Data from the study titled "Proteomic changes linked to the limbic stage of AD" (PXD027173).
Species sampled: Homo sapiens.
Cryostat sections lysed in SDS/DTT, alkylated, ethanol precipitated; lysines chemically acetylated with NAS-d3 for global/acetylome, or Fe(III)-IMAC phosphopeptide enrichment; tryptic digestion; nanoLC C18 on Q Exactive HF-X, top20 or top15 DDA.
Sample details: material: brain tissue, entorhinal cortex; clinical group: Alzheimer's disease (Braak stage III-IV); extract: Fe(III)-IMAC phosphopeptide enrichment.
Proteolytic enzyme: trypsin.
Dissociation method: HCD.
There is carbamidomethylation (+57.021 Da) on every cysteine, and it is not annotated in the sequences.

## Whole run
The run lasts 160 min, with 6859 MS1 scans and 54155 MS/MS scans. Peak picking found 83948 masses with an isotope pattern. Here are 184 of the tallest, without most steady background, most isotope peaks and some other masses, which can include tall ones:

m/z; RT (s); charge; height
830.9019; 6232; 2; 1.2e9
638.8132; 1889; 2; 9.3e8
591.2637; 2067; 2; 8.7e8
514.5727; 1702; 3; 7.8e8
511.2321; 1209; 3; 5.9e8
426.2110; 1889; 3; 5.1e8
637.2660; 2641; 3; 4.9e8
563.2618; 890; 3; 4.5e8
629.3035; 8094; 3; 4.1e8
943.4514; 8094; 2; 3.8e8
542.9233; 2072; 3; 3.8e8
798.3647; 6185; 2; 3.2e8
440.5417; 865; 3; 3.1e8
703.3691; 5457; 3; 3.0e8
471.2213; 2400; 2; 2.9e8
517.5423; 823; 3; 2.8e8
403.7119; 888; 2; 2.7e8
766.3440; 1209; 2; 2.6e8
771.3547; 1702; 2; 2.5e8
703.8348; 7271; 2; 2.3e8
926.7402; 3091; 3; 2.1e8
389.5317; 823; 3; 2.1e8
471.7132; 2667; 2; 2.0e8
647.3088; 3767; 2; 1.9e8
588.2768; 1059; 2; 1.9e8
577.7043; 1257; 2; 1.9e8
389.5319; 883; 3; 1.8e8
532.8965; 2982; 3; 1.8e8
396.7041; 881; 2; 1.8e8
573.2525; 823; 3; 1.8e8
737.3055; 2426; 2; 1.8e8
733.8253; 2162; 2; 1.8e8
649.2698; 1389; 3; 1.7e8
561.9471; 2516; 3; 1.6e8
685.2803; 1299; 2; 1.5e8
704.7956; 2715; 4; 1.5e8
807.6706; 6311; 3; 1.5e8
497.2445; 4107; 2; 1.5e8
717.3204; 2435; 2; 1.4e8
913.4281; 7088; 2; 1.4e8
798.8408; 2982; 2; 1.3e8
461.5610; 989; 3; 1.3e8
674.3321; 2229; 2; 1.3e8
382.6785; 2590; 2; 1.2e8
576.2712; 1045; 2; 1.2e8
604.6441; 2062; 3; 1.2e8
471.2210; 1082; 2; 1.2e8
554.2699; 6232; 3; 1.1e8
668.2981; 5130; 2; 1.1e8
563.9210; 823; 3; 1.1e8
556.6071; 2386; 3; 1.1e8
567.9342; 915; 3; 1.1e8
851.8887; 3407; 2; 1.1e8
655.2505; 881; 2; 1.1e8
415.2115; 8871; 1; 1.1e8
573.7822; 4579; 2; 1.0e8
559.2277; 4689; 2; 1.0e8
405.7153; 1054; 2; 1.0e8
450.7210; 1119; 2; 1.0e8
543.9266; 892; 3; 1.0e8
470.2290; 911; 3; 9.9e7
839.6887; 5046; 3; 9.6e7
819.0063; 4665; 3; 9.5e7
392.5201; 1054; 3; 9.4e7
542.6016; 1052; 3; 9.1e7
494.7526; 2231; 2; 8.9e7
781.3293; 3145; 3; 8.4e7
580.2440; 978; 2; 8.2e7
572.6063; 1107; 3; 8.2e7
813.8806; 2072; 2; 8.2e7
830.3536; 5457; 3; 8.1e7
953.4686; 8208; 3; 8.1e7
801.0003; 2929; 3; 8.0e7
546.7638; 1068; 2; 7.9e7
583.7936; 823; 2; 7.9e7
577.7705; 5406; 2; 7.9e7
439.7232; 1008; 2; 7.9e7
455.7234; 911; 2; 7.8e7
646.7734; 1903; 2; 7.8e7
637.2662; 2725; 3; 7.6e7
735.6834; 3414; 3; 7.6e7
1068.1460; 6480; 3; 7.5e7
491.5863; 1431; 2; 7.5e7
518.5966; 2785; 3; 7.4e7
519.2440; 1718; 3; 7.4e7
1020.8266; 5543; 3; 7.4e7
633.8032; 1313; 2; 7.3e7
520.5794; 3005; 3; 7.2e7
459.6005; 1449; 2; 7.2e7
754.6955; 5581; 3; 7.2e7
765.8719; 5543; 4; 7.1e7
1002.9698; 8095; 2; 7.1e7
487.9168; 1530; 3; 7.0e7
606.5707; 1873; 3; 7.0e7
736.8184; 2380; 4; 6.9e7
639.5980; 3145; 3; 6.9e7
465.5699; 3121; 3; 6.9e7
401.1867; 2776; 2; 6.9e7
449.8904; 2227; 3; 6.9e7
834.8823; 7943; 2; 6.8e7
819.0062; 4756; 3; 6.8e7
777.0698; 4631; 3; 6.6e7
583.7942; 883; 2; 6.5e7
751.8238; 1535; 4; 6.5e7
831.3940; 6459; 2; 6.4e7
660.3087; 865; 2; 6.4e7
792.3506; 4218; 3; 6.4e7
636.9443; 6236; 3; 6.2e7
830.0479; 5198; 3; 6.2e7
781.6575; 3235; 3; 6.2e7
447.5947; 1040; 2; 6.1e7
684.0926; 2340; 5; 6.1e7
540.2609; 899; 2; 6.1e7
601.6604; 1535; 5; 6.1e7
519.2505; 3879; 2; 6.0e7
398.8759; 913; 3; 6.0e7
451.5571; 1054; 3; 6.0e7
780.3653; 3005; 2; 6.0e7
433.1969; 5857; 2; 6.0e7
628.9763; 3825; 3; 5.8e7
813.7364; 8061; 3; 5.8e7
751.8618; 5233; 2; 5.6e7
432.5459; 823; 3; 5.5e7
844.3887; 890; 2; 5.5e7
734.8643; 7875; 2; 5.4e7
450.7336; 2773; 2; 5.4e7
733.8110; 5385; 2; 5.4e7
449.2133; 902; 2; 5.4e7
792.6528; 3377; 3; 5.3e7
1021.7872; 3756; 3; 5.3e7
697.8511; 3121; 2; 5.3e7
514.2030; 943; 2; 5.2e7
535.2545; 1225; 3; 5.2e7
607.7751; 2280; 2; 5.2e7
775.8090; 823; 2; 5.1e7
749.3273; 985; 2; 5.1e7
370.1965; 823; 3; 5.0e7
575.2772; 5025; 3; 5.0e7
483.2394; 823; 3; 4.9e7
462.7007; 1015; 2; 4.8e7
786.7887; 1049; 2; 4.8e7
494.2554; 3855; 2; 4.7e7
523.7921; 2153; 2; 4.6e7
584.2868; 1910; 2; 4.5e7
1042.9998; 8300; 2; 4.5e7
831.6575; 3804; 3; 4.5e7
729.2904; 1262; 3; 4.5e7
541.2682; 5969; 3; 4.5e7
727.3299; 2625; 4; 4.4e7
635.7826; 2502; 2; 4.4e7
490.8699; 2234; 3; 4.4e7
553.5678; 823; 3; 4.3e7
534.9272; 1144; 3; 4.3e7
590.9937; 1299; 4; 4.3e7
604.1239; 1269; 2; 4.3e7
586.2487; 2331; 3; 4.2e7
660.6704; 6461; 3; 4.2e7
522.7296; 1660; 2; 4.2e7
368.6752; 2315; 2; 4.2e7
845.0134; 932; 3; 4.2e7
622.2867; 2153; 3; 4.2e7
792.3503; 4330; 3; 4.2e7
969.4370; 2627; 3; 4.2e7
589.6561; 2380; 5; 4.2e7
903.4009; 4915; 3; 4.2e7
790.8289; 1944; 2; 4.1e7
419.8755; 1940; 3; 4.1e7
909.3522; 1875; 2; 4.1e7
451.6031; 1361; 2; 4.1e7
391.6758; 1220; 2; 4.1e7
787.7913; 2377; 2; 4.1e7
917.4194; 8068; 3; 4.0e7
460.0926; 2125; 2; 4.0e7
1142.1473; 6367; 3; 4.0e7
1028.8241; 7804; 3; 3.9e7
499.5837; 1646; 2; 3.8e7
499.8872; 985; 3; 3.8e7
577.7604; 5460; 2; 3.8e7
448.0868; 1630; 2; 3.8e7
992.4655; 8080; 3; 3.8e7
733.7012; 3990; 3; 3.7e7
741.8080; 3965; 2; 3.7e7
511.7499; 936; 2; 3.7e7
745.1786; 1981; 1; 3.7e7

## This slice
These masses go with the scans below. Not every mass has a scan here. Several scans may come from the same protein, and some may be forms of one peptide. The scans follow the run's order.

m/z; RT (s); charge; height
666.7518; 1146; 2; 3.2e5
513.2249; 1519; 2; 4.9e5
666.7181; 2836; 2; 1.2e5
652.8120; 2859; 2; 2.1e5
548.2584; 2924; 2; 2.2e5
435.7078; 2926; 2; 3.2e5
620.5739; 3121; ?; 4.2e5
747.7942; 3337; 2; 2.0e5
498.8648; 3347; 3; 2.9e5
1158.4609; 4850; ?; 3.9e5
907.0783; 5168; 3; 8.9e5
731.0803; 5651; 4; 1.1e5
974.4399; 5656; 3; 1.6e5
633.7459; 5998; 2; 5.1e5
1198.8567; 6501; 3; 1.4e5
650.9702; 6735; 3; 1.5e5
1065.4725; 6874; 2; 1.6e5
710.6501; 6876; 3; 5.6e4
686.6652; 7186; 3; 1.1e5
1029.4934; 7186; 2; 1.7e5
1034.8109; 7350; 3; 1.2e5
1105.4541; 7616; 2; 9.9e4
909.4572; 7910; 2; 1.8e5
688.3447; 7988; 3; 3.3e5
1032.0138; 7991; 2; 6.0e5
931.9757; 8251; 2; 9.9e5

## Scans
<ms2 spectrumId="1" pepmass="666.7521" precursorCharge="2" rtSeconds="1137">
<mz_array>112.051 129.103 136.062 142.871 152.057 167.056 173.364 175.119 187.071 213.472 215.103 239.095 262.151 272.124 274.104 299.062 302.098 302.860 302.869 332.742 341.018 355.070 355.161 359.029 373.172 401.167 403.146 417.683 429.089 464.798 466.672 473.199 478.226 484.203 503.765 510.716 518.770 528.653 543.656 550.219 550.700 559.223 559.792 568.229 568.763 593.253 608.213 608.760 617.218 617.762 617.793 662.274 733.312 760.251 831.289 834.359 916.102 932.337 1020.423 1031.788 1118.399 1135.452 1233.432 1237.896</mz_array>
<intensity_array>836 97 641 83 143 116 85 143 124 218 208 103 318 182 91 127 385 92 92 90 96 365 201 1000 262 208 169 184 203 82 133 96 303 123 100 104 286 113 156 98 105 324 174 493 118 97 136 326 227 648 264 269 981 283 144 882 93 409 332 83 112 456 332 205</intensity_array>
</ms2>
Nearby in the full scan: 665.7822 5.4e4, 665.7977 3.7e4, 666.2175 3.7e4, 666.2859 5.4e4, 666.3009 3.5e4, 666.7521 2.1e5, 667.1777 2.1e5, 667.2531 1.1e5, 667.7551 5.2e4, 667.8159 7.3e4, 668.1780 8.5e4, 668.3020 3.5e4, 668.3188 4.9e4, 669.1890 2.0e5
Top hit: VDGETAS[Phospho]DSESR
Reliability: firm, 99%
From: Phosphatidate cytidylyltransferase 2 (CDS2, O95674)
Fragment matches: 733.31 [y7-H3PO4] | 834.36 [y8-H3PO4] | 617.76 [precursor-H3PO4++] | 568.23 [y11-H3PO4++] | 1135.45 [y11-H3PO4] | 932.34 [y8] | 302.10 [int DGE] | 1020.42 [y10-H3PO4] | 1233.43 [y11] | 262.15 [y2] | 478.23 [y4] | 760.25 [y6] | 662.27 [y6-H3PO4] | 373.17 [a4] | 617.22 [y11++] | 401.17 [b4] | 215.10 [b2] | 417.68 [y8-H3PO4++] | 272.12 [b3] | 403.15 [int DGET] | 831.29 [y7] | 175.12 [y1] | 608.21 [y11-H2O++] | 466.67 [y8++] | 187.07 [int GE] | 484.20 [b5-H2O] | 1118.40 [y10] | 550.70 [y10-H2O++] | 510.72 [y10-H3PO4++] | 593.25 [y5]

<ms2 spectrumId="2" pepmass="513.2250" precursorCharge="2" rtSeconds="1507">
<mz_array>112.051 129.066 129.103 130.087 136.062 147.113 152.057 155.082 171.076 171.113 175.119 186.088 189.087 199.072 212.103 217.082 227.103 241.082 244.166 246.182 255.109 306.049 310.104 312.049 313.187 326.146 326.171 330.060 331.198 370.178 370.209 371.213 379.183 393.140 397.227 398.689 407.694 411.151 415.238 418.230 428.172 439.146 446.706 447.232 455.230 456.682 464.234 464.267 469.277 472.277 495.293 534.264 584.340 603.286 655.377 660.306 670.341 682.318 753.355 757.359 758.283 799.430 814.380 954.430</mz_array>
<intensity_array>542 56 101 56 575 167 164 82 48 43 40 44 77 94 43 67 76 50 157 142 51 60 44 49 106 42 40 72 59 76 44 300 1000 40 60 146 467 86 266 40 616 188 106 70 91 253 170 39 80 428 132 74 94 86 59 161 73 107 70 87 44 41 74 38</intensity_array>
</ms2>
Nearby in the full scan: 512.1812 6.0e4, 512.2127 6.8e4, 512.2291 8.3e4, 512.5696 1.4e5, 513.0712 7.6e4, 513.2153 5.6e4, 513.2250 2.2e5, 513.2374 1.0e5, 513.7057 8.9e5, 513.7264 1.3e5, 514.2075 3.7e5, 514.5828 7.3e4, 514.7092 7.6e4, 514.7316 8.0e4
Top hit: LGPGS[Phospho]SGGSAR
Reliability: good, 95%
From: Transmembrane protein 11, mitochondrial (TMEM11, P17152)
Fragment matches: 379.18 [y9-H3PO4++] | 428.17 [y9++] | 407.69 [y10-H3PO4++] | 456.68 [y10++] | 464.23 [precursor-H3PO4++] | 660.31 [y8-H3PO4] | 682.32 [b9-H3PO4] | 757.36 [y9-H3PO4] | 603.29 [y7-H3PO4] | 534.26 [y6] | 814.38 [y10-H3PO4] | 753.36 [b10-H3PO4] | 447.23 [y5] | 758.28 [y8] | 171.11 [b2] | 212.10 [int GPG] | 175.12 [y1]

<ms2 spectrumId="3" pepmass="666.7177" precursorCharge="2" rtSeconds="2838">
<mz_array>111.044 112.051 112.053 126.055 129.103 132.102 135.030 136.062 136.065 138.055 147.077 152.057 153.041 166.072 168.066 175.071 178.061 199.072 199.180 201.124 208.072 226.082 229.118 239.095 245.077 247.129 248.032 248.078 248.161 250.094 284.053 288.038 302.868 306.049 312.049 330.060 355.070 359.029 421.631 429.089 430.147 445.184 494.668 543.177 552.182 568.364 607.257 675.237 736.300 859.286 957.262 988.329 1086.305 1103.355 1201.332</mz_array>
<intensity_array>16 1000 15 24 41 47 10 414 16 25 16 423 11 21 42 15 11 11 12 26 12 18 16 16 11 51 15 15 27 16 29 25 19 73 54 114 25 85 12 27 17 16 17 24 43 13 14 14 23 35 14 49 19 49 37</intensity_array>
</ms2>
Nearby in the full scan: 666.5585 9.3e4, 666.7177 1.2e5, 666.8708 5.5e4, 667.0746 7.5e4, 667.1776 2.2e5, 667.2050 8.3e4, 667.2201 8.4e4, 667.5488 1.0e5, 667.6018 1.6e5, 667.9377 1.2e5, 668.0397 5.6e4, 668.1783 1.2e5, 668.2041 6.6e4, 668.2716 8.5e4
Top hit: SGYHDDS[Phospho]DEDL
Reliability: good, 90%
From: Sortilin (SORT1, Q99523)
Fragment matches: 247.13 [y2] | 1103.36 [b10-H3PO4] | 988.33 [b9-H3PO4] | 132.10 [y1] | 552.18 [b10-H3PO4++] | 1201.33 [b10] | 859.29 [b8-H3PO4] | 1086.31 [b9] | 430.15 [b8-H3PO4++] | 494.67 [b9-H3PO4++] | 445.18 [b4] | 229.12 [y2-H2O] | 957.26 [b8] | 675.24 [b6]

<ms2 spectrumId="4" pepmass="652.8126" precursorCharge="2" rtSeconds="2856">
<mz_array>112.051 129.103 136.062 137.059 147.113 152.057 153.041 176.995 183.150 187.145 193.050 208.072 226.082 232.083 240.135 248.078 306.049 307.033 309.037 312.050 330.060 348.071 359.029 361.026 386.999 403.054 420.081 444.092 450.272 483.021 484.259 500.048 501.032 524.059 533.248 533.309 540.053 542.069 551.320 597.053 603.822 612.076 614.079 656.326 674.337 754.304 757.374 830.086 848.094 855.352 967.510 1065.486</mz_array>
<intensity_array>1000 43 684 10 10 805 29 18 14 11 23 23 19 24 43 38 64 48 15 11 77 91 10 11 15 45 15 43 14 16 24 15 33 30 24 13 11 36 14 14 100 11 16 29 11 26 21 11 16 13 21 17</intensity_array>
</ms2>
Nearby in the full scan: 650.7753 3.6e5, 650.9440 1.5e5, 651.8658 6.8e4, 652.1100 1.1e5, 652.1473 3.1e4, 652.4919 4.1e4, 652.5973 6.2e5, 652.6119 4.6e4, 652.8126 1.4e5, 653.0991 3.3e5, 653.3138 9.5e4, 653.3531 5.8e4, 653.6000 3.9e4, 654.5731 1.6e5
Top hit: [Gln->pyro-Glu]-QKPITPET[Phospho]AEK
Reliability: fair, 70%
Close rivals: [Gln->pyro-Glu]-QKPIT[Phospho]PETAEK (speculative, 15%)
Positional isomers that this scan does not fully resolve.
From: Cell division control protein 42 homolog (CDC42, P60953)
Fragment matches for the leading candidate: 603.82 [precursor-H3PO4++] | 240.14 [b2] | 129.10 [y1-H2O] | 656.33 [y6-H3PO4] | 754.30 [y6] | 533.25 [y9++] | 484.26 [y9-H3PO4++] | 757.37 [y7-H3PO4] | 967.51 [y9-H3PO4] | 1065.49 [y9] | 551.32 [b5] | 450.27 [b4] | 533.31 [b5-H2O] | 855.35 [y7] | 147.11 [y1]

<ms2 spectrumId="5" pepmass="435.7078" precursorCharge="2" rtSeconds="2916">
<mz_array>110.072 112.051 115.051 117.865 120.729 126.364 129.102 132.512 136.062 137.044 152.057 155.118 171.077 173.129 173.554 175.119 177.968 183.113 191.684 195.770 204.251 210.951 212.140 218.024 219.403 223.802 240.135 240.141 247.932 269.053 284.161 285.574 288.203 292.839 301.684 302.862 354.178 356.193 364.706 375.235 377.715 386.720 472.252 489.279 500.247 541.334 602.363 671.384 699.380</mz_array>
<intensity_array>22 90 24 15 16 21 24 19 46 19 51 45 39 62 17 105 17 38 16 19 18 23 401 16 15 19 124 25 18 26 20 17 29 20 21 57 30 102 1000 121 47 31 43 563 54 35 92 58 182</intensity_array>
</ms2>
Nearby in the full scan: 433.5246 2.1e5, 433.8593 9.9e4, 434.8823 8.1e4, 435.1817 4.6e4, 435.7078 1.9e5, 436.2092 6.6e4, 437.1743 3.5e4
Top hit: TS[Phospho]INSLR
Reliability: fair, 80%
Close rivals: T[Phospho]SINSLR (speculative, 15%)
Positional isomers that this scan does not fully resolve.
From: Junctophilin-3 (JPH3, Q8WXH2)
Fragment matches for the leading candidate: 489.28 [y4] | 375.24 [y3] | 175.12 [y1] | 602.36 [y5] | 671.38 [y6-H3PO4] | 472.25 [y4-NH3] | 171.08 [b2-H3PO4] | 386.72 [precursor-H3PO4++] | 288.20 [y2] | 269.05 [b2] | 301.68 [y5++] | 284.16 [b3-H3PO4]

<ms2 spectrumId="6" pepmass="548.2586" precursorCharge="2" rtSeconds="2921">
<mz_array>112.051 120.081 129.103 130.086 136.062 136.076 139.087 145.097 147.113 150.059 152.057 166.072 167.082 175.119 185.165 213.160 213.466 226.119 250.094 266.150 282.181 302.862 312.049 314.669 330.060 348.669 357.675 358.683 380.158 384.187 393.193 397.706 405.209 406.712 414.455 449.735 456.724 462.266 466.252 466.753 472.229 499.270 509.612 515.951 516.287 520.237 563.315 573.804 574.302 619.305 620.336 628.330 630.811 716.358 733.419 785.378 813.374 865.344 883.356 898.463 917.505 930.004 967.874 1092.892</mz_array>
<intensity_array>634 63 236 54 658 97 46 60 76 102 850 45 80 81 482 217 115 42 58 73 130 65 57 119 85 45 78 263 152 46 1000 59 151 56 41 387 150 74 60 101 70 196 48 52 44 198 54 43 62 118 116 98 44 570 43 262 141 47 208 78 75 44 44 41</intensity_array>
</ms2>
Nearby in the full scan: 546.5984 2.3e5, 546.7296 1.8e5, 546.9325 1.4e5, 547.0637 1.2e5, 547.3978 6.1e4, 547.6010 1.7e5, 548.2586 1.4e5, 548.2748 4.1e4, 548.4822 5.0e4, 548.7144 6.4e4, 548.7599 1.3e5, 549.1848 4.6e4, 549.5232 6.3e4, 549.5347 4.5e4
Top hit: VLS[Phospho]PVDSGNK
Reliability: firm, 99%
From: Isoform 2 of Spectrin beta chain, erythrocytic (SPTB, P11277-2) (or a close relative)
Fragment matches: 393.19 [y8-H3PO4++] | 716.36 [y7] | 185.17 [a2] | 449.74 [y9-H3PO4++] | 358.68 [y7++] | 785.38 [y8-H3PO4] | 129.10 [y1-H2O] | 213.16 [b2] | 883.36 [y8] | 520.24 [y5] | 499.27 [precursor-H3PO4++] | 380.16 [b3] | 405.21 [y4] | 282.18 [b3-H3PO4] | 619.31 [y6] | 898.46 [y9-H3PO4] | 147.11 [y1] | 130.09 [y1-NH3] | 865.34 [y8-H2O]

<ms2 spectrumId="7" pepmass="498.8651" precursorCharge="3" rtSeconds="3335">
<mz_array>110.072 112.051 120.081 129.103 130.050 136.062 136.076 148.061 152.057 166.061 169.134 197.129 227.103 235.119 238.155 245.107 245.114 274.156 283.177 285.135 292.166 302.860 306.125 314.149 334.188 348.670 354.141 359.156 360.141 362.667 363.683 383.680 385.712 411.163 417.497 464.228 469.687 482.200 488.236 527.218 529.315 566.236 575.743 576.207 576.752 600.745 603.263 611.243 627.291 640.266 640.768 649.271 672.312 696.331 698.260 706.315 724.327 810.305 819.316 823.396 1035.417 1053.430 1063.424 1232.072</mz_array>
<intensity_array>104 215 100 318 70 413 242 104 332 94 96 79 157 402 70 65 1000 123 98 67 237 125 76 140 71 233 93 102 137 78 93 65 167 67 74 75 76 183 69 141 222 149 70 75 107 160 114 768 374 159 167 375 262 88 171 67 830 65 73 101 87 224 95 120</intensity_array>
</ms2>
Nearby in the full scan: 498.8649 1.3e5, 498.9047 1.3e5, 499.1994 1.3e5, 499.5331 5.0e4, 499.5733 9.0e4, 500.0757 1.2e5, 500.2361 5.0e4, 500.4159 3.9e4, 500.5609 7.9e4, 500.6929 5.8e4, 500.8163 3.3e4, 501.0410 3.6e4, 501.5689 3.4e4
Top hit: VPHFS[Phospho]DEDKDPE
Reliability: firm, 99%
From: Isoform 2 of Neuroendocrine protein 7B2 (SCG5, P05408-2) (or a close relative)
Fragment matches: 245.11 [y2] | 649.27 [y11-H3PO4++] | 698.26 [y11++] | 600.75 [y10-H3PO4++] | 227.10 [y2-H2O] | 360.14 [y3] | 603.26 [y5] | 576.75 [b10-H3PO4++] | 148.06 [y1] | 110.07 [imm(H)] | 359.16 [int DKD] | 120.08 [imm(F)] | 169.13 [a2] | 1063.42 [y9-H3PO4] | 197.13 [b2] | 334.19 [b3] | 130.05 [y1-H2O] | 488.24 [y4]

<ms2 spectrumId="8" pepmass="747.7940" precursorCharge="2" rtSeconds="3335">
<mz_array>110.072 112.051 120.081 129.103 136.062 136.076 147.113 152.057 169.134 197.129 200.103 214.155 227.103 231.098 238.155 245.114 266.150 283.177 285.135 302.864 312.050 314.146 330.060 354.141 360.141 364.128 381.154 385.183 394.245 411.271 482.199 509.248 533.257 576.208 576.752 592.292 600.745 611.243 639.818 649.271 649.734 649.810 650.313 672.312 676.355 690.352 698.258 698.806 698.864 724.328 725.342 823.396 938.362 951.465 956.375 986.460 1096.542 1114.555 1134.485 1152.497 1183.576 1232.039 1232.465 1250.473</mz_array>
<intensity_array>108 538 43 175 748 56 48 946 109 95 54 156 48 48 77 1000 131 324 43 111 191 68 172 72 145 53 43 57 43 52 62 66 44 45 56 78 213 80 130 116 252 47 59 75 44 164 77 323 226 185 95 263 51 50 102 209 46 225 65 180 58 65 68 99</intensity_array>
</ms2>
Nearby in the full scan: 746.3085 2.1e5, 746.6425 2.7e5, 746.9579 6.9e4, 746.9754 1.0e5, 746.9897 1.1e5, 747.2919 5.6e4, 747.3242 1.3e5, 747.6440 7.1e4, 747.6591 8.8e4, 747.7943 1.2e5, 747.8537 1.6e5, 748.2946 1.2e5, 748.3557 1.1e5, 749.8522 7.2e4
Same neutral mass as scan 7, at another charge and at about the same time. Recurring here: scan 7's b2, y2, y3 and y11++.
Top hit: VPHFS[Phospho]DEDKDPE
Reliability: fair, 70%
From: Isoform 2 of Neuroendocrine protein 7B2 (SCG5, P05408-2) (or a close relative), if the peptide is right
Fragment matches: 245.11 [y2] | 698.81 [precursor-H3PO4++] | 649.73 [y10++] | 600.75 [y10-H3PO4++] | 1152.50 [b10-H3PO4] | 360.14 [y3] | 649.27 [y11-H3PO4++] | 169.13 [a2] | 110.07 [imm(H)] | 1250.47 [b10] | 197.13 [b2] | 698.26 [y11++] | 1232.47 [b10-H2O] | 576.75 [b10-H3PO4++] | 227.10 [y2-H2O] | 120.08 [imm(F)]

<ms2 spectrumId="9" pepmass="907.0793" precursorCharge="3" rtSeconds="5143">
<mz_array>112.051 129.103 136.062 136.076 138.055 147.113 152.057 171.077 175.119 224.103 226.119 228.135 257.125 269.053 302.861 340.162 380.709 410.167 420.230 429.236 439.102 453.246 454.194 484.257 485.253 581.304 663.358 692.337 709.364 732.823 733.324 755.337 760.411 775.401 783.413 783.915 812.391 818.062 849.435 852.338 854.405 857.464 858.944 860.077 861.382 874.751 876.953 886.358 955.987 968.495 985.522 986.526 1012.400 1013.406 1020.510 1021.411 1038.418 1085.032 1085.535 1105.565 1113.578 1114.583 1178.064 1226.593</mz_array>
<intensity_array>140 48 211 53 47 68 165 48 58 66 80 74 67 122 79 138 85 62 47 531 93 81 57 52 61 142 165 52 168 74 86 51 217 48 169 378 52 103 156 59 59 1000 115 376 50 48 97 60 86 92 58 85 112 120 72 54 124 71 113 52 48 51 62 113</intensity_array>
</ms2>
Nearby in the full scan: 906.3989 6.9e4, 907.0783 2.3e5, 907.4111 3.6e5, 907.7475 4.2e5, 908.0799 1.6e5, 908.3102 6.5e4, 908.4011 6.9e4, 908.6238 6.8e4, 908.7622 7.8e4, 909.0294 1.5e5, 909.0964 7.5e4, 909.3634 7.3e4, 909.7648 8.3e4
Top hit: TS[Phospho]PGEEEGTWPQNLQQPPPPGQHK
Reliability: fair, 75%
Close rivals: T[Phospho]SPGEEEGTWPQNLQQPPPPGQHK (speculative, 10%)
Positional isomers that this scan does not fully resolve.
From: Isoform 2 of Spectrin beta chain, erythrocytic (SPTB, P11277-2)
Fragment matches for the leading candidate: 857.46 [y8] | 429.24 [y8++] | 760.41 [y7] | 783.41 [y14++] | 709.36 [int PQNLQQ] | 663.36 [y6] | 581.30 [int PQNLQ] | 340.16 [int PQN] | 269.05 [b2] | 968.50 [y9-NH3] | 380.71 [y7++] | 453.25 [int PQNL] | 147.11 [y1] | 985.52 [y9] | 454.19 [b5-H3PO4] | 1114.58 [y10 13C] | 129.10 [y1-H2O] | 171.08 [b2-H3PO4] | 1113.58 [y10]

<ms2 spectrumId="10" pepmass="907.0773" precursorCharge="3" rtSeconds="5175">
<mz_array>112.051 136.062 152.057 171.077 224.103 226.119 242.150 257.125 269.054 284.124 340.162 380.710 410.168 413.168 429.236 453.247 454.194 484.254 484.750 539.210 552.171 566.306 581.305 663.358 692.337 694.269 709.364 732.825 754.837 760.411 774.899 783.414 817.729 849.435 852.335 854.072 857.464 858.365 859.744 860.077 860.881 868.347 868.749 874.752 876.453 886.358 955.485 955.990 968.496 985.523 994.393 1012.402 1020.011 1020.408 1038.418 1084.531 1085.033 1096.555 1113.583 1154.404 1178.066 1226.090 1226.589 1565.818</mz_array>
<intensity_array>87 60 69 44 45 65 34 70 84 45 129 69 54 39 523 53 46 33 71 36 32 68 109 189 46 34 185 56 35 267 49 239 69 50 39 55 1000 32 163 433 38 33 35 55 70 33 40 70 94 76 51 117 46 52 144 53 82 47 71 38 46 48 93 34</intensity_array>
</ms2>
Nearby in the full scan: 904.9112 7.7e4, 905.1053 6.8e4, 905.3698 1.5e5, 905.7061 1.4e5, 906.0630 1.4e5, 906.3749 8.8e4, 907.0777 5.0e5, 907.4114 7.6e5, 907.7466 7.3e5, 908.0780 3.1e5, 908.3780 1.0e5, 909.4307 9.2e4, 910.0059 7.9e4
Top hit: TS[Phospho]PGEEEGTWPQNLQQPPPPGQHK
Reliability: good, 85%
Close rivals: T[Phospho]SPGEEEGTWPQNLQQPPPPGQHK (speculative, 15%)
Positional isomers that this scan does not fully resolve.
From: Isoform 2 of Spectrin beta chain, erythrocytic (SPTB, P11277-2)
Fragment matches for the leading candidate: 857.46 [y8] | 429.24 [y8++] | 760.41 [y7] | 783.41 [y14++] | 663.36 [y6] | 709.36 [int PQNLQQ] | 340.16 [int PQN] | 581.31 [int PQNLQ] | 968.50 [y9-NH3] | 1226.59 [y22++ 13C] | 269.05 [b2] | 1085.03 [y19++ 13C] | 985.52 [y9] | 1113.58 [y10] | 484.75 [y9-NH3++] | 955.99 [y17++ 13C] | 876.45 [y15++] | 257.13 [int QQ] | 380.71 [y7++] | 817.73 [y22+++] | 566.31 [y5] | 226.12 [int PQ] | 453.25 [int PQNL] | 1084.53 [y19++] | 774.90 [y14-NH3++] | 1226.09 [y22++] | 1096.56 [y10-NH3] | 1020.01 [y18++] | 454.19 [b5-H3PO4] | 284.12 [int PGE] | 171.08 [b2-H3PO4] | 955.49 [y17++] | 413.17 [int PGEE] | 1154.40 [b10] | 242.15 [int LQ] | 1565.82 [y14] | 484.25 [int QNLQ] | 552.17 [b5]

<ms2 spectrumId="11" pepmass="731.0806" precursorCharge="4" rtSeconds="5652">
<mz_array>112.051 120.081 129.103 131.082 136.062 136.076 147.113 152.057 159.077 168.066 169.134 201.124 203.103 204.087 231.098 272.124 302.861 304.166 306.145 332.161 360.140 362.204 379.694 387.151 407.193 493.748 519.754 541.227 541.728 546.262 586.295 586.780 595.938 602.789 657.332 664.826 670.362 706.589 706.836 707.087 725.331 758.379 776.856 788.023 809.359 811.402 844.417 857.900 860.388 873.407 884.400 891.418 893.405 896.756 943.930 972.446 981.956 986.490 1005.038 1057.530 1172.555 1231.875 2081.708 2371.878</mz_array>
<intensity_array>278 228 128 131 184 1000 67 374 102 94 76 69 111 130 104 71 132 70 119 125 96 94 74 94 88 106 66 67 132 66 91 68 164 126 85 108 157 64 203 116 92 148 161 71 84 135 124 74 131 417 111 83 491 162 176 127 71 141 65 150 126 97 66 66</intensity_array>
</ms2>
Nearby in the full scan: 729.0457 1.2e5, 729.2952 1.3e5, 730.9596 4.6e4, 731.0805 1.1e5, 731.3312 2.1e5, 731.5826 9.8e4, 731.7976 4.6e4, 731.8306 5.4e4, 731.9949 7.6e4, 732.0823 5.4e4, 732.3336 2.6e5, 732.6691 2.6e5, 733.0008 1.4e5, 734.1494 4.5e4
Top hit: YS[Phospho]VLQQHAEANGVDGVDALDTASHTNK at M+1
Reliability: good, 85%
From: Sortilin (SORT1, Q99523)
Fragment matches: 136.08 [imm(Y)] | 873.41 [y8] | 1057.53 [y10] | 758.38 [y7] | 986.49 [y9] | 131.08 [y2++] | 129.10 [y1-H2O] | 1172.56 [y11] | 332.16 [b3-H3PO4] | 664.83 [y13++] | 493.75 [y9++] | 362.20 [y3] | 387.15 [int DGVD] | 586.30 [y5] | 657.33 [y6] | 379.69 [y7++] | 272.12 [int AEA] | 586.78 [y11++] | 147.11 [y1] | 519.75 [b9-H3PO4++]

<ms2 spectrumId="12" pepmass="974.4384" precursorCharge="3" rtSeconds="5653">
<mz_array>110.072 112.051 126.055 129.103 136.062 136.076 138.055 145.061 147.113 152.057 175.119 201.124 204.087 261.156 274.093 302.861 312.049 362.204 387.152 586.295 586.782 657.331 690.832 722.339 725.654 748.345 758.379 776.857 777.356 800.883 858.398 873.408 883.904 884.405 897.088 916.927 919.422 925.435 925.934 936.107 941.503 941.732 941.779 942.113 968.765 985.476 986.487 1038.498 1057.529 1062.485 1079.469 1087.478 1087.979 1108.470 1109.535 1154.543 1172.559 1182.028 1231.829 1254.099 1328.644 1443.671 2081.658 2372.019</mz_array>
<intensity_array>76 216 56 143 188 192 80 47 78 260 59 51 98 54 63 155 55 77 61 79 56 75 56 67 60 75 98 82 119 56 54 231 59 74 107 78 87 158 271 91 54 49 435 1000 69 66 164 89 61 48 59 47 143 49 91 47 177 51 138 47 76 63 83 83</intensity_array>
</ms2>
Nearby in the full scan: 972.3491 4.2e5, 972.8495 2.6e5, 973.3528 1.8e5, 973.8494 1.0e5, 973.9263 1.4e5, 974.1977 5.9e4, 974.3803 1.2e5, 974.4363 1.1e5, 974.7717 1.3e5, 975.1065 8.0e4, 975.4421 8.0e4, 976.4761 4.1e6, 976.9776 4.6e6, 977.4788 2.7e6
Top hit: YS[Phospho]VLQQHAEANGVDGVDALDTASHTNK at M+1
Reliability: good, 90%
From: Sortilin (SORT1, Q99523)
Fragment matches: 873.41 [y8] | 136.08 [imm(Y)] | 1172.56 [y11] | 986.49 [y9] | 129.10 [y1-H2O] | 758.38 [y7] | 1109.54 [b10-H3PO4] | 1038.50 [b9-H3PO4] | 586.30 [y5] | 147.11 [y1] | 362.20 [y3] | 110.07 [imm(H)] | 1328.64 [y13] | 657.33 [y6] | 884.41 [y18-NH3++] | 722.34 [y14++] | 1443.67 [y14] | 387.15 [int DGVD] | 1057.53 [y10] | 586.78 [y11++] | 261.16 [y2] | 1154.54 [y11-H2O]

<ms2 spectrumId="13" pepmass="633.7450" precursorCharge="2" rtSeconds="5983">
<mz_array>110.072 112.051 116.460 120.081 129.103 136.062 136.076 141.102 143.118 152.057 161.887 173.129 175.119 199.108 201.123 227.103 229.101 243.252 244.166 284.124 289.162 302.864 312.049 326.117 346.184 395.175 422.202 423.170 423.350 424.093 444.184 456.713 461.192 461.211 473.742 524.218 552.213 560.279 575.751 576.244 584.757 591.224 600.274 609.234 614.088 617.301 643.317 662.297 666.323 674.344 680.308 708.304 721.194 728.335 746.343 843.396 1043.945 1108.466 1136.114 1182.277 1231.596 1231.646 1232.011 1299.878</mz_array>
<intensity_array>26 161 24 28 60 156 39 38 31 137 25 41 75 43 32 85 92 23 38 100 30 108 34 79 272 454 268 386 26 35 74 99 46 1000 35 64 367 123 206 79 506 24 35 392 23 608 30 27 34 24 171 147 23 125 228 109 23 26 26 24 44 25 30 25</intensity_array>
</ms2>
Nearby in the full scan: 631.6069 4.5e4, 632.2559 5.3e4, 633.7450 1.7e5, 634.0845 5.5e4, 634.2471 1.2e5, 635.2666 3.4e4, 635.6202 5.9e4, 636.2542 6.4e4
Top hit: no confident match

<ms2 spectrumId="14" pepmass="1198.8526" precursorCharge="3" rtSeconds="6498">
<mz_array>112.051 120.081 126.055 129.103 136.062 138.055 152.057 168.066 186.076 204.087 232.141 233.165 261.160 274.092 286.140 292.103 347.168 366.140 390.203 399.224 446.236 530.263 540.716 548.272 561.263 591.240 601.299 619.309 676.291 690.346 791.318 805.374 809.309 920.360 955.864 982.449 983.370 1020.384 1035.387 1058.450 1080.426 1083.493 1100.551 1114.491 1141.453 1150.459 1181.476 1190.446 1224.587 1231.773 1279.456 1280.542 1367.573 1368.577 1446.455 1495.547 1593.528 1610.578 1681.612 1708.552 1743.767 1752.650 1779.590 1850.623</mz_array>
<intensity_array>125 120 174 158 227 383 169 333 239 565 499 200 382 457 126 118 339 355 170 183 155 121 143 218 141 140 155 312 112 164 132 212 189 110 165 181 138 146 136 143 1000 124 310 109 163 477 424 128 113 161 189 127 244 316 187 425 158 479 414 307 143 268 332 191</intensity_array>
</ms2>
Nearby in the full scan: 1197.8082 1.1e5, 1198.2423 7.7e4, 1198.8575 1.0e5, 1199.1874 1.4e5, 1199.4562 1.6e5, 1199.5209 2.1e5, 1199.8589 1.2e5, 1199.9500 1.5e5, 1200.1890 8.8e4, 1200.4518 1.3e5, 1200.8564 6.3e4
Top hit: GVELIKDTEDPDDEGEGEEGLSVTPSSPEGDS[Phospho]PK
Reliability: good, 85%
From: Protein phosphatase 1 regulatory subunit 3F (PPP1R3F, Q6ZSY5)
Fragment matches: 1080.43 [y10] | 1181.48 [y11] | 1368.58 [y13 13C] | 1100.55 [b10] | 1367.57 [y13] | 809.31 [y7] | 399.22 [b4] | 982.45 [y10-H3PO4] | 129.10 [a2] | 540.72 [y10++] | 591.24 [y11++] | 983.37 [y9] | 1280.54 [y12] | 286.14 [b3] | 1083.49 [y11-H3PO4] | 1114.49 [b21++]

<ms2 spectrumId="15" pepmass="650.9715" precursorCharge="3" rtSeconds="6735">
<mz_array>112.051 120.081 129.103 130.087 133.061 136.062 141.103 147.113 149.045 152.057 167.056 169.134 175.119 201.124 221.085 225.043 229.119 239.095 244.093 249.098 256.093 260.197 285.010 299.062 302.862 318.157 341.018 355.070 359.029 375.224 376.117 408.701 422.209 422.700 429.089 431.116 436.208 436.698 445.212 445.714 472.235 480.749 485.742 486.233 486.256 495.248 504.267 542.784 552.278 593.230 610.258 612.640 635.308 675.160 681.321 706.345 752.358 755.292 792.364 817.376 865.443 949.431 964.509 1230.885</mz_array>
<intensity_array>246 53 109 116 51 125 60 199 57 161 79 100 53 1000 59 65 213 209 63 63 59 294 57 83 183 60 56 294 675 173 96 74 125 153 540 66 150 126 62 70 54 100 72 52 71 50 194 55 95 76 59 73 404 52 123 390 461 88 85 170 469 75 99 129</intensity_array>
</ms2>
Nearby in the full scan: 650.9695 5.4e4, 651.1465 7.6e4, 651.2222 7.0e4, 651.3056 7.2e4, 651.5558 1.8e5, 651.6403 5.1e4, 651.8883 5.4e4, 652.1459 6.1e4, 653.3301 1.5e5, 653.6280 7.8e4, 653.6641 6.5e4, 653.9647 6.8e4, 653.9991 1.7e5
Top hit: QHASDALS[Phospho]PVLAEETFR
Reliability: firm, 99%
From: Trafficking kinesin-binding protein 2 (TRAK2, O60296)
Fragment matches: 865.44 [y7] | 752.36 [y6] | 681.32 [y5] | 964.51 [y8] | 552.28 [y4] | 792.36 [b8-H3PO4] | 593.23 [b6-NH3] | 445.71 [b9-H3PO4++ 13C] | 249.10 [b2-NH3] | 445.21 [b9-H3PO4++] | 610.26 [b6] | 120.08 [imm(F)] | 175.12 [y1]

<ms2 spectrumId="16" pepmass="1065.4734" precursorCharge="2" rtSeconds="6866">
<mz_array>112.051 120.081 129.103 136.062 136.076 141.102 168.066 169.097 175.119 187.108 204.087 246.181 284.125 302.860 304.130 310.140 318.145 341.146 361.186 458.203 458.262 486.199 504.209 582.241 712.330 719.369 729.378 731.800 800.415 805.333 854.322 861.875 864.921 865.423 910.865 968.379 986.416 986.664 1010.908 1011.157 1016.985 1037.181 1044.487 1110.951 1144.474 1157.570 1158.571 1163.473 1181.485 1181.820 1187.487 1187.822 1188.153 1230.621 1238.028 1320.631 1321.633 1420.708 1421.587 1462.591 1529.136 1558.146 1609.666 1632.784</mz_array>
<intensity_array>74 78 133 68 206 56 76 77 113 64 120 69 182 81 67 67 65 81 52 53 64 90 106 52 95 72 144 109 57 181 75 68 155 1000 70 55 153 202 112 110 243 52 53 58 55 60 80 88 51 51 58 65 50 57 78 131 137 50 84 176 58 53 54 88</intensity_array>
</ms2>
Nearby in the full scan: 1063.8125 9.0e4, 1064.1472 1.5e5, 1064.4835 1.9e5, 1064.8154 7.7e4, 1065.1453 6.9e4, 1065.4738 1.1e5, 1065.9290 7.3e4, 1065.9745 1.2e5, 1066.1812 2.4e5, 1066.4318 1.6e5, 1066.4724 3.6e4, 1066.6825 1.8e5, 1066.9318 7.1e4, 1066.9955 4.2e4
Top hit: YS[Phospho]APPDVYLDEAPSSPDVK
Reliability: good, 90%
From: Serine/threonine-protein kinase WNK2 (WNK2, Q9Y3S1)
Fragment matches: 136.08 [imm(Y)] | 864.92 [y16++] | 729.38 [y7] | 1321.63 [y12 13C] | 129.10 [y1-H2O] | 1320.63 [y12] | 712.33 [b7-H3PO4] | 1158.57 [y11 13C] | 246.18 [y2] | 304.13 [b3-H3PO4] | 458.26 [y4] | 1157.57 [y11] | 800.42 [y8] | 1044.49 [y10]

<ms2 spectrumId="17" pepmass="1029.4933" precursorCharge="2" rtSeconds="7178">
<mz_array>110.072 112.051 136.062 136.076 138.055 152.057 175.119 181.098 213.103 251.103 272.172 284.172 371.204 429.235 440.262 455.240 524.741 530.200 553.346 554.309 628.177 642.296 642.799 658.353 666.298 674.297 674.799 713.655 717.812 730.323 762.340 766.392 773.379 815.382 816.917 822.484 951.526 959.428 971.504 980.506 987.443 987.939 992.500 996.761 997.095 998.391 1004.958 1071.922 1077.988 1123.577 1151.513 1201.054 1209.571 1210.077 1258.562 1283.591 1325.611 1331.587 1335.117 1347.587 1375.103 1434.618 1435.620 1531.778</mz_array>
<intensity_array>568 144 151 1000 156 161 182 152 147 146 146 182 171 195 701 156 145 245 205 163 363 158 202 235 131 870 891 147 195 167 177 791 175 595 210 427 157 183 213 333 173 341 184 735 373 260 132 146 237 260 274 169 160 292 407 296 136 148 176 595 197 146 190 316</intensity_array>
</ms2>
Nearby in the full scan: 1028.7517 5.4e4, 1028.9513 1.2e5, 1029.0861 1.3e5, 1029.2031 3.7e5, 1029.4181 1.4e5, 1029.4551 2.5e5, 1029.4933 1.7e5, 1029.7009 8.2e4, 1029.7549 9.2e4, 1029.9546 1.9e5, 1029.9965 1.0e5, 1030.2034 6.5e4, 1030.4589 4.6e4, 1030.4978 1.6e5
Top hit: VLDTPLS[Phospho]EGDEPATLPAPR
Reliability: firm, 99%
From: Isoform 2 of Spectrin beta chain, erythrocytic (SPTB, P11277-2)
Fragment matches: 766.39 [y15-H3PO4++] | 440.26 [y4] | 815.38 [y15++] | 822.48 [y8] | 980.51 [precursor-H3PO4++] | 1531.78 [y15-H3PO4] | 1123.58 [y11] | 816.92 [y16-H3PO4++] | 553.35 [y5] | 429.24 [b4] | 175.12 [y1] | 951.53 [y9] | 272.17 [y2]

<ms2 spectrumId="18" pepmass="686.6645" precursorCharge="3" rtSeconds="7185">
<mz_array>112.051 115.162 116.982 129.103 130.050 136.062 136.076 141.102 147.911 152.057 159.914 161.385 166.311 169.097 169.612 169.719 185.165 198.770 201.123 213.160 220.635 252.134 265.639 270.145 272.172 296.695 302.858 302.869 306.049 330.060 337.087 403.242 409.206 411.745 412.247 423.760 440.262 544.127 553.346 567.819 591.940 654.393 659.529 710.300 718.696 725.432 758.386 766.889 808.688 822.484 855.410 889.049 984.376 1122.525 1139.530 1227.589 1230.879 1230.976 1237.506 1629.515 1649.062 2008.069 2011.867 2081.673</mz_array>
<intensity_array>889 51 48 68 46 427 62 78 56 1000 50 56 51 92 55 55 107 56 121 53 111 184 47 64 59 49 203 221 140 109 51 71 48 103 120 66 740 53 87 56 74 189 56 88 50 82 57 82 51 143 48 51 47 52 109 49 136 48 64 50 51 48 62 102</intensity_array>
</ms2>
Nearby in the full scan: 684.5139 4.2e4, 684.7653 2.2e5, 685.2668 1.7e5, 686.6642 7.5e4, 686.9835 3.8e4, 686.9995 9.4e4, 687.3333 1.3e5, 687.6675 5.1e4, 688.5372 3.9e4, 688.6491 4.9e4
Same neutral mass as scan 17, at another charge and at about the same time. A modification may sit on another residue here, which would move the fragments between the two sites. Recurring here: that scan's y2, y4, y5 and y8.
Top hit: VLDT[Phospho]PLSEGDEPATLPAPR
Reliability: tentative, 60%
Close rivals: VLDTPLS[Phospho]EGDEPATLPAPR (speculative, 30%)
Positional isomers that this scan does not fully resolve.
From: Isoform 2 of Spectrin beta chain, erythrocytic (SPTB, P11277-2)
Fragment matches for the leading candidate: 440.26 [y4] | 654.39 [y6] | 252.13 [int PAT-H2O] | 822.48 [y8] | 220.64 [y4++] | 185.17 [a2] | 411.75 [y8++] | 553.35 [y5] | 766.89 [y15-NH3++] | 725.43 [y7] | 270.15 [int PAT] | 272.17 [y2] | 213.16 [b2]

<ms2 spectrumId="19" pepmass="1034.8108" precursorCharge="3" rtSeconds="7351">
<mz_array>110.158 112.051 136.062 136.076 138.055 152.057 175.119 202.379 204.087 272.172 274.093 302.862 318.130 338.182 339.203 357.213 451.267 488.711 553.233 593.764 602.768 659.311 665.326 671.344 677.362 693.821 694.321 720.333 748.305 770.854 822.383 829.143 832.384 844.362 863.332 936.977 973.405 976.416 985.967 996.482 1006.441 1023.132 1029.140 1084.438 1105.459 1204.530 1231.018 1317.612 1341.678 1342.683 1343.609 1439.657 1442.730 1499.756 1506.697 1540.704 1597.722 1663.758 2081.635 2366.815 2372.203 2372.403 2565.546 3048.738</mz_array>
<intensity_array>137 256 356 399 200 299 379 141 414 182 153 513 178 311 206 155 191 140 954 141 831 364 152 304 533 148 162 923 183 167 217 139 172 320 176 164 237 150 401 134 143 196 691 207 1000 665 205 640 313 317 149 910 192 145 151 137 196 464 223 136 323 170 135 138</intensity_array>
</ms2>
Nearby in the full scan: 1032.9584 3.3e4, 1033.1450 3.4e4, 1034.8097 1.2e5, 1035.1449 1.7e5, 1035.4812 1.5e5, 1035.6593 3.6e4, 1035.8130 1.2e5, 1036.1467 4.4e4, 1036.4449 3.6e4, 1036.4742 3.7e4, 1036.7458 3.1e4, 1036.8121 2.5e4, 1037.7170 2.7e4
Top hit: RQTSCDDIEVLSTGTPLQQES[Phospho]PELYR
Reliability: firm, 99%
From: Junctophilin-3 (JPH3, Q8WXH2)
Fragment matches: 1105.46 [b9] | 553.23 [b9++] | 720.33 [y11++] | 1439.66 [y11] | 602.77 [b10++] | 1029.14 [precursor-NH3+++] | 1204.53 [b10] | 1317.61 [b11] | 677.36 [y5] | 1663.76 [b15] | 136.08 [imm(Y)] | 175.12 [y1] | 659.31 [b11++] | 844.36 [y6] | 1342.68 [y11-H3PO4 13C] | 1341.68 [y11-H3PO4] | 338.18 [y2] | 671.34 [y11-H3PO4++] | 973.41 [y7] | 1084.44 [y8-NH3] | 339.20 [int PLQ] | 1597.72 [y13] | 1442.73 [y12-H3PO4] | 451.27 [y3] | 748.31 [b6] | 863.33 [b7] | 832.38 [b15++] | 770.85 [y12++] | 694.32 [b12-H2O++ 13C] | 976.42 [b8] | 693.82 [b12-H2O++] | 1499.76 [y13-H3PO4] | 593.76 [b10-H2O++] | 488.71 [b8++] | 1540.70 [y12]

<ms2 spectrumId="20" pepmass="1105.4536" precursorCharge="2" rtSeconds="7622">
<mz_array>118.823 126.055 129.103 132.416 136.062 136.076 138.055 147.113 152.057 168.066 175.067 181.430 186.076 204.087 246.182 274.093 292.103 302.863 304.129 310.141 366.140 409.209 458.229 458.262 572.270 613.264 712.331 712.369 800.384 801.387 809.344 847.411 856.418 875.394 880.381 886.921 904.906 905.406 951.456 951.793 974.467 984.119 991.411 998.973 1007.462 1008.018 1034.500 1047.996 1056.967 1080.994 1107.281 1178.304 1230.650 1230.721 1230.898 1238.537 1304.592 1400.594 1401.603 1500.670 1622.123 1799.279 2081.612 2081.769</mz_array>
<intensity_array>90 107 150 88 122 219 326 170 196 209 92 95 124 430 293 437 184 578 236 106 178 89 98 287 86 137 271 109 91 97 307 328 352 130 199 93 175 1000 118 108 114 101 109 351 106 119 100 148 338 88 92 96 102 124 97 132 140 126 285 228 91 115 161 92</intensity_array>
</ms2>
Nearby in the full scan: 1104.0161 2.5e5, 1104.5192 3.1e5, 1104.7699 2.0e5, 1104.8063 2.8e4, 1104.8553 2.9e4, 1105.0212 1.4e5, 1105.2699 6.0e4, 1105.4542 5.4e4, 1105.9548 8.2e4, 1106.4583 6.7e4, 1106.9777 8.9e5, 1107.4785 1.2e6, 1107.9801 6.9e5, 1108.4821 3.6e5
Compared with scan 16, this peptide measures about 79.96 Da heavier. Recurring here: that scan's y2 and y4. Moved by the same mass, divided by the ion's charge: scan 16's y7 to 809.34, y8 to 880.38, y12 to 1400.59, y16++ to 904.91.
Top hit: YS[Phospho]APPDVYLDEAPSS[Phospho]PDVK
Reliability: fair, 70%
Close rivals: YS[Phospho]APPDVYLDEAPS[Phospho]SPDVK (speculative, 25%)
Positional isomers that this scan does not fully resolve.
From: Serine/threonine-protein kinase WNK2 (WNK2, Q9Y3S1)
Fragment matches for the leading candidate: 809.34 [y7] | 246.18 [y2] | 458.26 [y4] | 712.33 [b7-H3PO4] | 304.13 [b3-H3PO4] | 136.08 [imm(Y)] | 880.38 [y8] | 904.91 [y16++] | 147.11 [y1] | 129.10 [y1-H2O] | 613.26 [b6-H3PO4] | 875.39 [b8-H3PO4] | 1400.59 [y12] | 991.41 [y9-H2O] | 310.14 [int PPD] | 409.21 [int PPDV] | 572.27 [int PPDVY]

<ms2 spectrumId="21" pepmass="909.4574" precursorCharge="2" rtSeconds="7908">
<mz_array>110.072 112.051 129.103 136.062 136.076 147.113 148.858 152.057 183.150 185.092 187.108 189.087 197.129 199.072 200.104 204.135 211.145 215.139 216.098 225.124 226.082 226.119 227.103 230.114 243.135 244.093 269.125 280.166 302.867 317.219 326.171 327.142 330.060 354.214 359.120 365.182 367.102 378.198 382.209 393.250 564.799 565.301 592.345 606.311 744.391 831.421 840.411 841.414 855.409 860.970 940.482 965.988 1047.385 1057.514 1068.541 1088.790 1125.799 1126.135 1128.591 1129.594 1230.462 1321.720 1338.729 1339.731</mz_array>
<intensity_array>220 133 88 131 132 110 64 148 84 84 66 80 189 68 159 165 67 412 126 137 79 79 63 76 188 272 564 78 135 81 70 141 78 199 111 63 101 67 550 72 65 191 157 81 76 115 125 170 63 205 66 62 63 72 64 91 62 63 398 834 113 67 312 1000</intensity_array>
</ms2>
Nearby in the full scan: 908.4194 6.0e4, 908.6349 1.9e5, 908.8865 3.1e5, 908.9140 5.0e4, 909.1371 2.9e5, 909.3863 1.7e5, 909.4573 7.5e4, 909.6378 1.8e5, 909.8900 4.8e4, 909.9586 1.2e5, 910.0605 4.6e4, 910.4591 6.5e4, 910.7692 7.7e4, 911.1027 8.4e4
Top hit: AQS[Phospho]LPLPSLSGPDASLGK
Reliability: firm, 99%
From: Isoform 2 of Spectrin beta chain, erythrocytic (SPTB, P11277-2)
Fragment matches: 269.13 [b3-H3PO4] | 382.21 [b4-H3PO4] | 1128.59 [y12] | 1338.73 [y14] | 204.14 [y2] | 200.10 [b2] | 592.35 [b6-H3PO4] | 831.42 [y9] | 147.11 [y1] | 367.10 [b3] | 129.10 [y1-H2O] | 317.22 [y3] | 744.39 [y8] | 187.11 [y2-NH3] | 564.80 [y12++]

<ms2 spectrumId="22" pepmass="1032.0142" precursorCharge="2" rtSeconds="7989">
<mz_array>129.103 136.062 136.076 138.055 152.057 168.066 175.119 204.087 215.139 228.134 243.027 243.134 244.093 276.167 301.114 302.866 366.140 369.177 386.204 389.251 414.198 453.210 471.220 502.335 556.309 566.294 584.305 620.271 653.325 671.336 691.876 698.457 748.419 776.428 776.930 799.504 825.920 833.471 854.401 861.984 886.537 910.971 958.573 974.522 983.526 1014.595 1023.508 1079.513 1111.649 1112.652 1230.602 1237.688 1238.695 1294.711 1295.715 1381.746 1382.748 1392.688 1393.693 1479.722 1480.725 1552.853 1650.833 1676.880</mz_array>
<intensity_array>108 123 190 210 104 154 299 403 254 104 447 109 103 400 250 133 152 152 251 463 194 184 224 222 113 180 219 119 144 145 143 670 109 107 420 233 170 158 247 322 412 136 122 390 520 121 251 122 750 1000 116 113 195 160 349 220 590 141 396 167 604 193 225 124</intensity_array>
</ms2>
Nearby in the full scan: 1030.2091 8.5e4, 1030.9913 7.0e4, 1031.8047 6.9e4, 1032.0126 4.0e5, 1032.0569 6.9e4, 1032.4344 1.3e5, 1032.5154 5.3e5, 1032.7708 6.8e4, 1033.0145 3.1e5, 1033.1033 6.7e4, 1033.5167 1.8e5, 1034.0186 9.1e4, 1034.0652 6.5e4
Top hit: DGAGLGLSGGS[Phospho]PGASTPVLLTR
Reliability: firm, 99%
From: FHF complex subunit HOOK-interacting protein 1B (FHIP1B, Q8N612)
Fragment matches: 1112.65 [y11 13C] | 1111.65 [y11] | 698.46 [y6] | 389.25 [y3] | 886.54 [y8] | 276.17 [y2] | 175.12 [y1] | 215.14 [int LT] | 1023.51 [precursor-NH3++] | 386.20 [a5] | 301.11 [b4] | 854.40 [b11-H3PO4] | 799.50 [y7] | 471.22 [b6] | 502.34 [y4] | 1381.75 [y15-H3PO4] | 584.31 [b7] | 414.20 [b5] | 453.21 [b6-H2O] | 566.29 [b7-H2O] | 1479.72 [y15] | 1294.71 [y14-H3PO4] | 671.34 [b8] | 653.33 [b8-H2O] | 1392.69 [y14] | 1079.51 [b14-H3PO4] | 1014.60 [y10] | 556.31 [a7] | 1237.69 [y13-H3PO4] | 776.43 [y17-H3PO4++] | 228.13 [int GLG] | 244.09 [b3]

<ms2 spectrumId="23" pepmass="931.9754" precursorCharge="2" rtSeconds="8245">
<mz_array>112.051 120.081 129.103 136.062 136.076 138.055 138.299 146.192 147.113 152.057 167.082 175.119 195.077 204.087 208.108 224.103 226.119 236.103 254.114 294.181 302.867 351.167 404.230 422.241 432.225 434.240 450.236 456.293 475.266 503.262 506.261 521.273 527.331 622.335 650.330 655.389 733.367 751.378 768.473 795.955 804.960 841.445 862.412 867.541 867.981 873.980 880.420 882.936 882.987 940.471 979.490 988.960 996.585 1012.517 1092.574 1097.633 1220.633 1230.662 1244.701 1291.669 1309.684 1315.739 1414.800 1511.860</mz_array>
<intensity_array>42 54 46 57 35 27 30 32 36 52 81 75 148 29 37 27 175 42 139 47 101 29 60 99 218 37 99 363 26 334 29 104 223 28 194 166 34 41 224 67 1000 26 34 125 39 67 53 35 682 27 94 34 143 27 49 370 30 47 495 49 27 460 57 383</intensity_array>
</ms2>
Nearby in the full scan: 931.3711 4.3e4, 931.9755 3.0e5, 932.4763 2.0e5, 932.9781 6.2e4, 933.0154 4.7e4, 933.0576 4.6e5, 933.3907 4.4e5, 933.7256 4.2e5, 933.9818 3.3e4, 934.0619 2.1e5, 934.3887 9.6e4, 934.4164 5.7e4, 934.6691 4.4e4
Top hit: S[Phospho]SPPVAFTEVLQAPAIR
Reliability: tentative, 50%
Close rivals: SS[Phospho]PPVAFTEVLQAPAIR (tentative, 45%)
Positional isomers that this scan does not fully resolve.
From: Protein phosphatase 1 regulatory subunit 3F (PPP1R3F, Q6ZSY5)
Fragment matches for the leading candidate: 804.96 [y15++] | 882.99 [precursor-H3PO4++] | 1244.70 [y11] | 1315.74 [y12] | 1511.86 [y14] | 1097.63 [y10] | 456.29 [y4] | 768.47 [y7] | 527.33 [y5] | 655.39 [y6] | 996.59 [y9] | 254.11 [b3-H3PO4] | 867.54 [y8] | 521.27 [b6-H3PO4] | 450.24 [b5-H3PO4] | 175.12 [y1] | 795.96 [y15-H2O++] | 1414.80 [y13] | 120.08 [imm(F)] | 294.18 [int PPV] | 351.17 [b4-H3PO4] | 1309.68 [b13-H3PO4]

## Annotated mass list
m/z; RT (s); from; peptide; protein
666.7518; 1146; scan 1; VDGETAS[Phospho]DSESR; CDS2
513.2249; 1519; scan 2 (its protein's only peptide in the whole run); LGPGS[Phospho]SGGSAR; TMEM11 (rests on one peptide)
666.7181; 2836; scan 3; SGYHDDS[Phospho]DEDL; SORT1
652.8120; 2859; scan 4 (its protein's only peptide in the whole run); [Gln->pyro-Glu]-QKPITPET[Phospho]AEK (site uncertain); CDC42 (rests on one peptide)
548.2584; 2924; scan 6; VLS[Phospho]PVDSGNK; SPTB (or a close relative)
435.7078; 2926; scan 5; TS[Phospho]INSLR (site uncertain); JPH3
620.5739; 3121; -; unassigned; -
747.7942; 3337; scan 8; VPHFS[Phospho]DEDKDPE (uncertain); SCG5 (or a close relative), if the peptide is right
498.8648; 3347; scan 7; VPHFS[Phospho]DEDKDPE; SCG5 (or a close relative)
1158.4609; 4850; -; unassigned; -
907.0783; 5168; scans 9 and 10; TS[Phospho]PGEEEGTWPQNLQQPPPPGQHK (site uncertain); SPTB
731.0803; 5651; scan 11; YS[Phospho]VLQQHAEANGVDGVDALDTASHTNK at M+1; SORT1
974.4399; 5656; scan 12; YS[Phospho]VLQQHAEANGVDGVDALDTASHTNK at M+1; SORT1
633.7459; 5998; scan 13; unassigned; -
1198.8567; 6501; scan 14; GVELIKDTEDPDDEGEGEEGLSVTPSSPEGDS[Phospho]PK; PPP1R3F
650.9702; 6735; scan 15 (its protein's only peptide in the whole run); QHASDALS[Phospho]PVLAEETFR; TRAK2 (rests on one peptide)
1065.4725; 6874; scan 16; YS[Phospho]APPDVYLDEAPSSPDVK; WNK2
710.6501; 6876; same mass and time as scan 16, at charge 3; YS[Phospho]APPDVYLDEAPSSPDVK; WNK2
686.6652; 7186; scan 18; VLDT[Phospho]PLSEGDEPATLPAPR (site uncertain); SPTB
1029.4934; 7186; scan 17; VLDTPLS[Phospho]EGDEPATLPAPR; SPTB
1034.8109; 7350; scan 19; RQTSCDDIEVLSTGTPLQQES[Phospho]PELYR; JPH3
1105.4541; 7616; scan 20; YS[Phospho]APPDVYLDEAPSS[Phospho]PDVK (site uncertain); WNK2
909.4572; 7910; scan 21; AQS[Phospho]LPLPSLSGPDASLGK; SPTB
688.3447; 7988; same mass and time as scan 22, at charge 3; DGAGLGLSGGS[Phospho]PGASTPVLLTR; FHIP1B
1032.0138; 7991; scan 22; DGAGLGLSGGS[Phospho]PGASTPVLLTR; FHIP1B
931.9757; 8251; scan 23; S[Phospho]SPPVAFTEVLQAPAIR (site uncertain); PPP1R3F

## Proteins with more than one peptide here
- Scans 3, 11 and 12: 2 peptides of Sortilin (SORT1, Q99523). These scans cover residues 792-829 of its 831 residues.
- Scans 5 and 19: 2 peptides of Junctophilin-3 (JPH3, Q8WXH2). These scans cover residues 162-168 and 437-462 of its 748 residues.
- Scans 6, 9, 10, 17, 18 and 21: 4 peptides of Isoform 2 of Spectrin beta chain, erythrocytic (SPTB, P11277-2). These scans cover residues 1224-1233, 2113-2136, 2155-2173 and 2297-2314 of its 2328 residues. 1 of the peptides could also come from a close relative.
- Scans 14 and 23: 2 peptides of Protein phosphatase 1 regulatory subunit 3F (PPP1R3F, Q6ZSY5). These scans cover residues 400-416 and 563-596 of its 799 residues.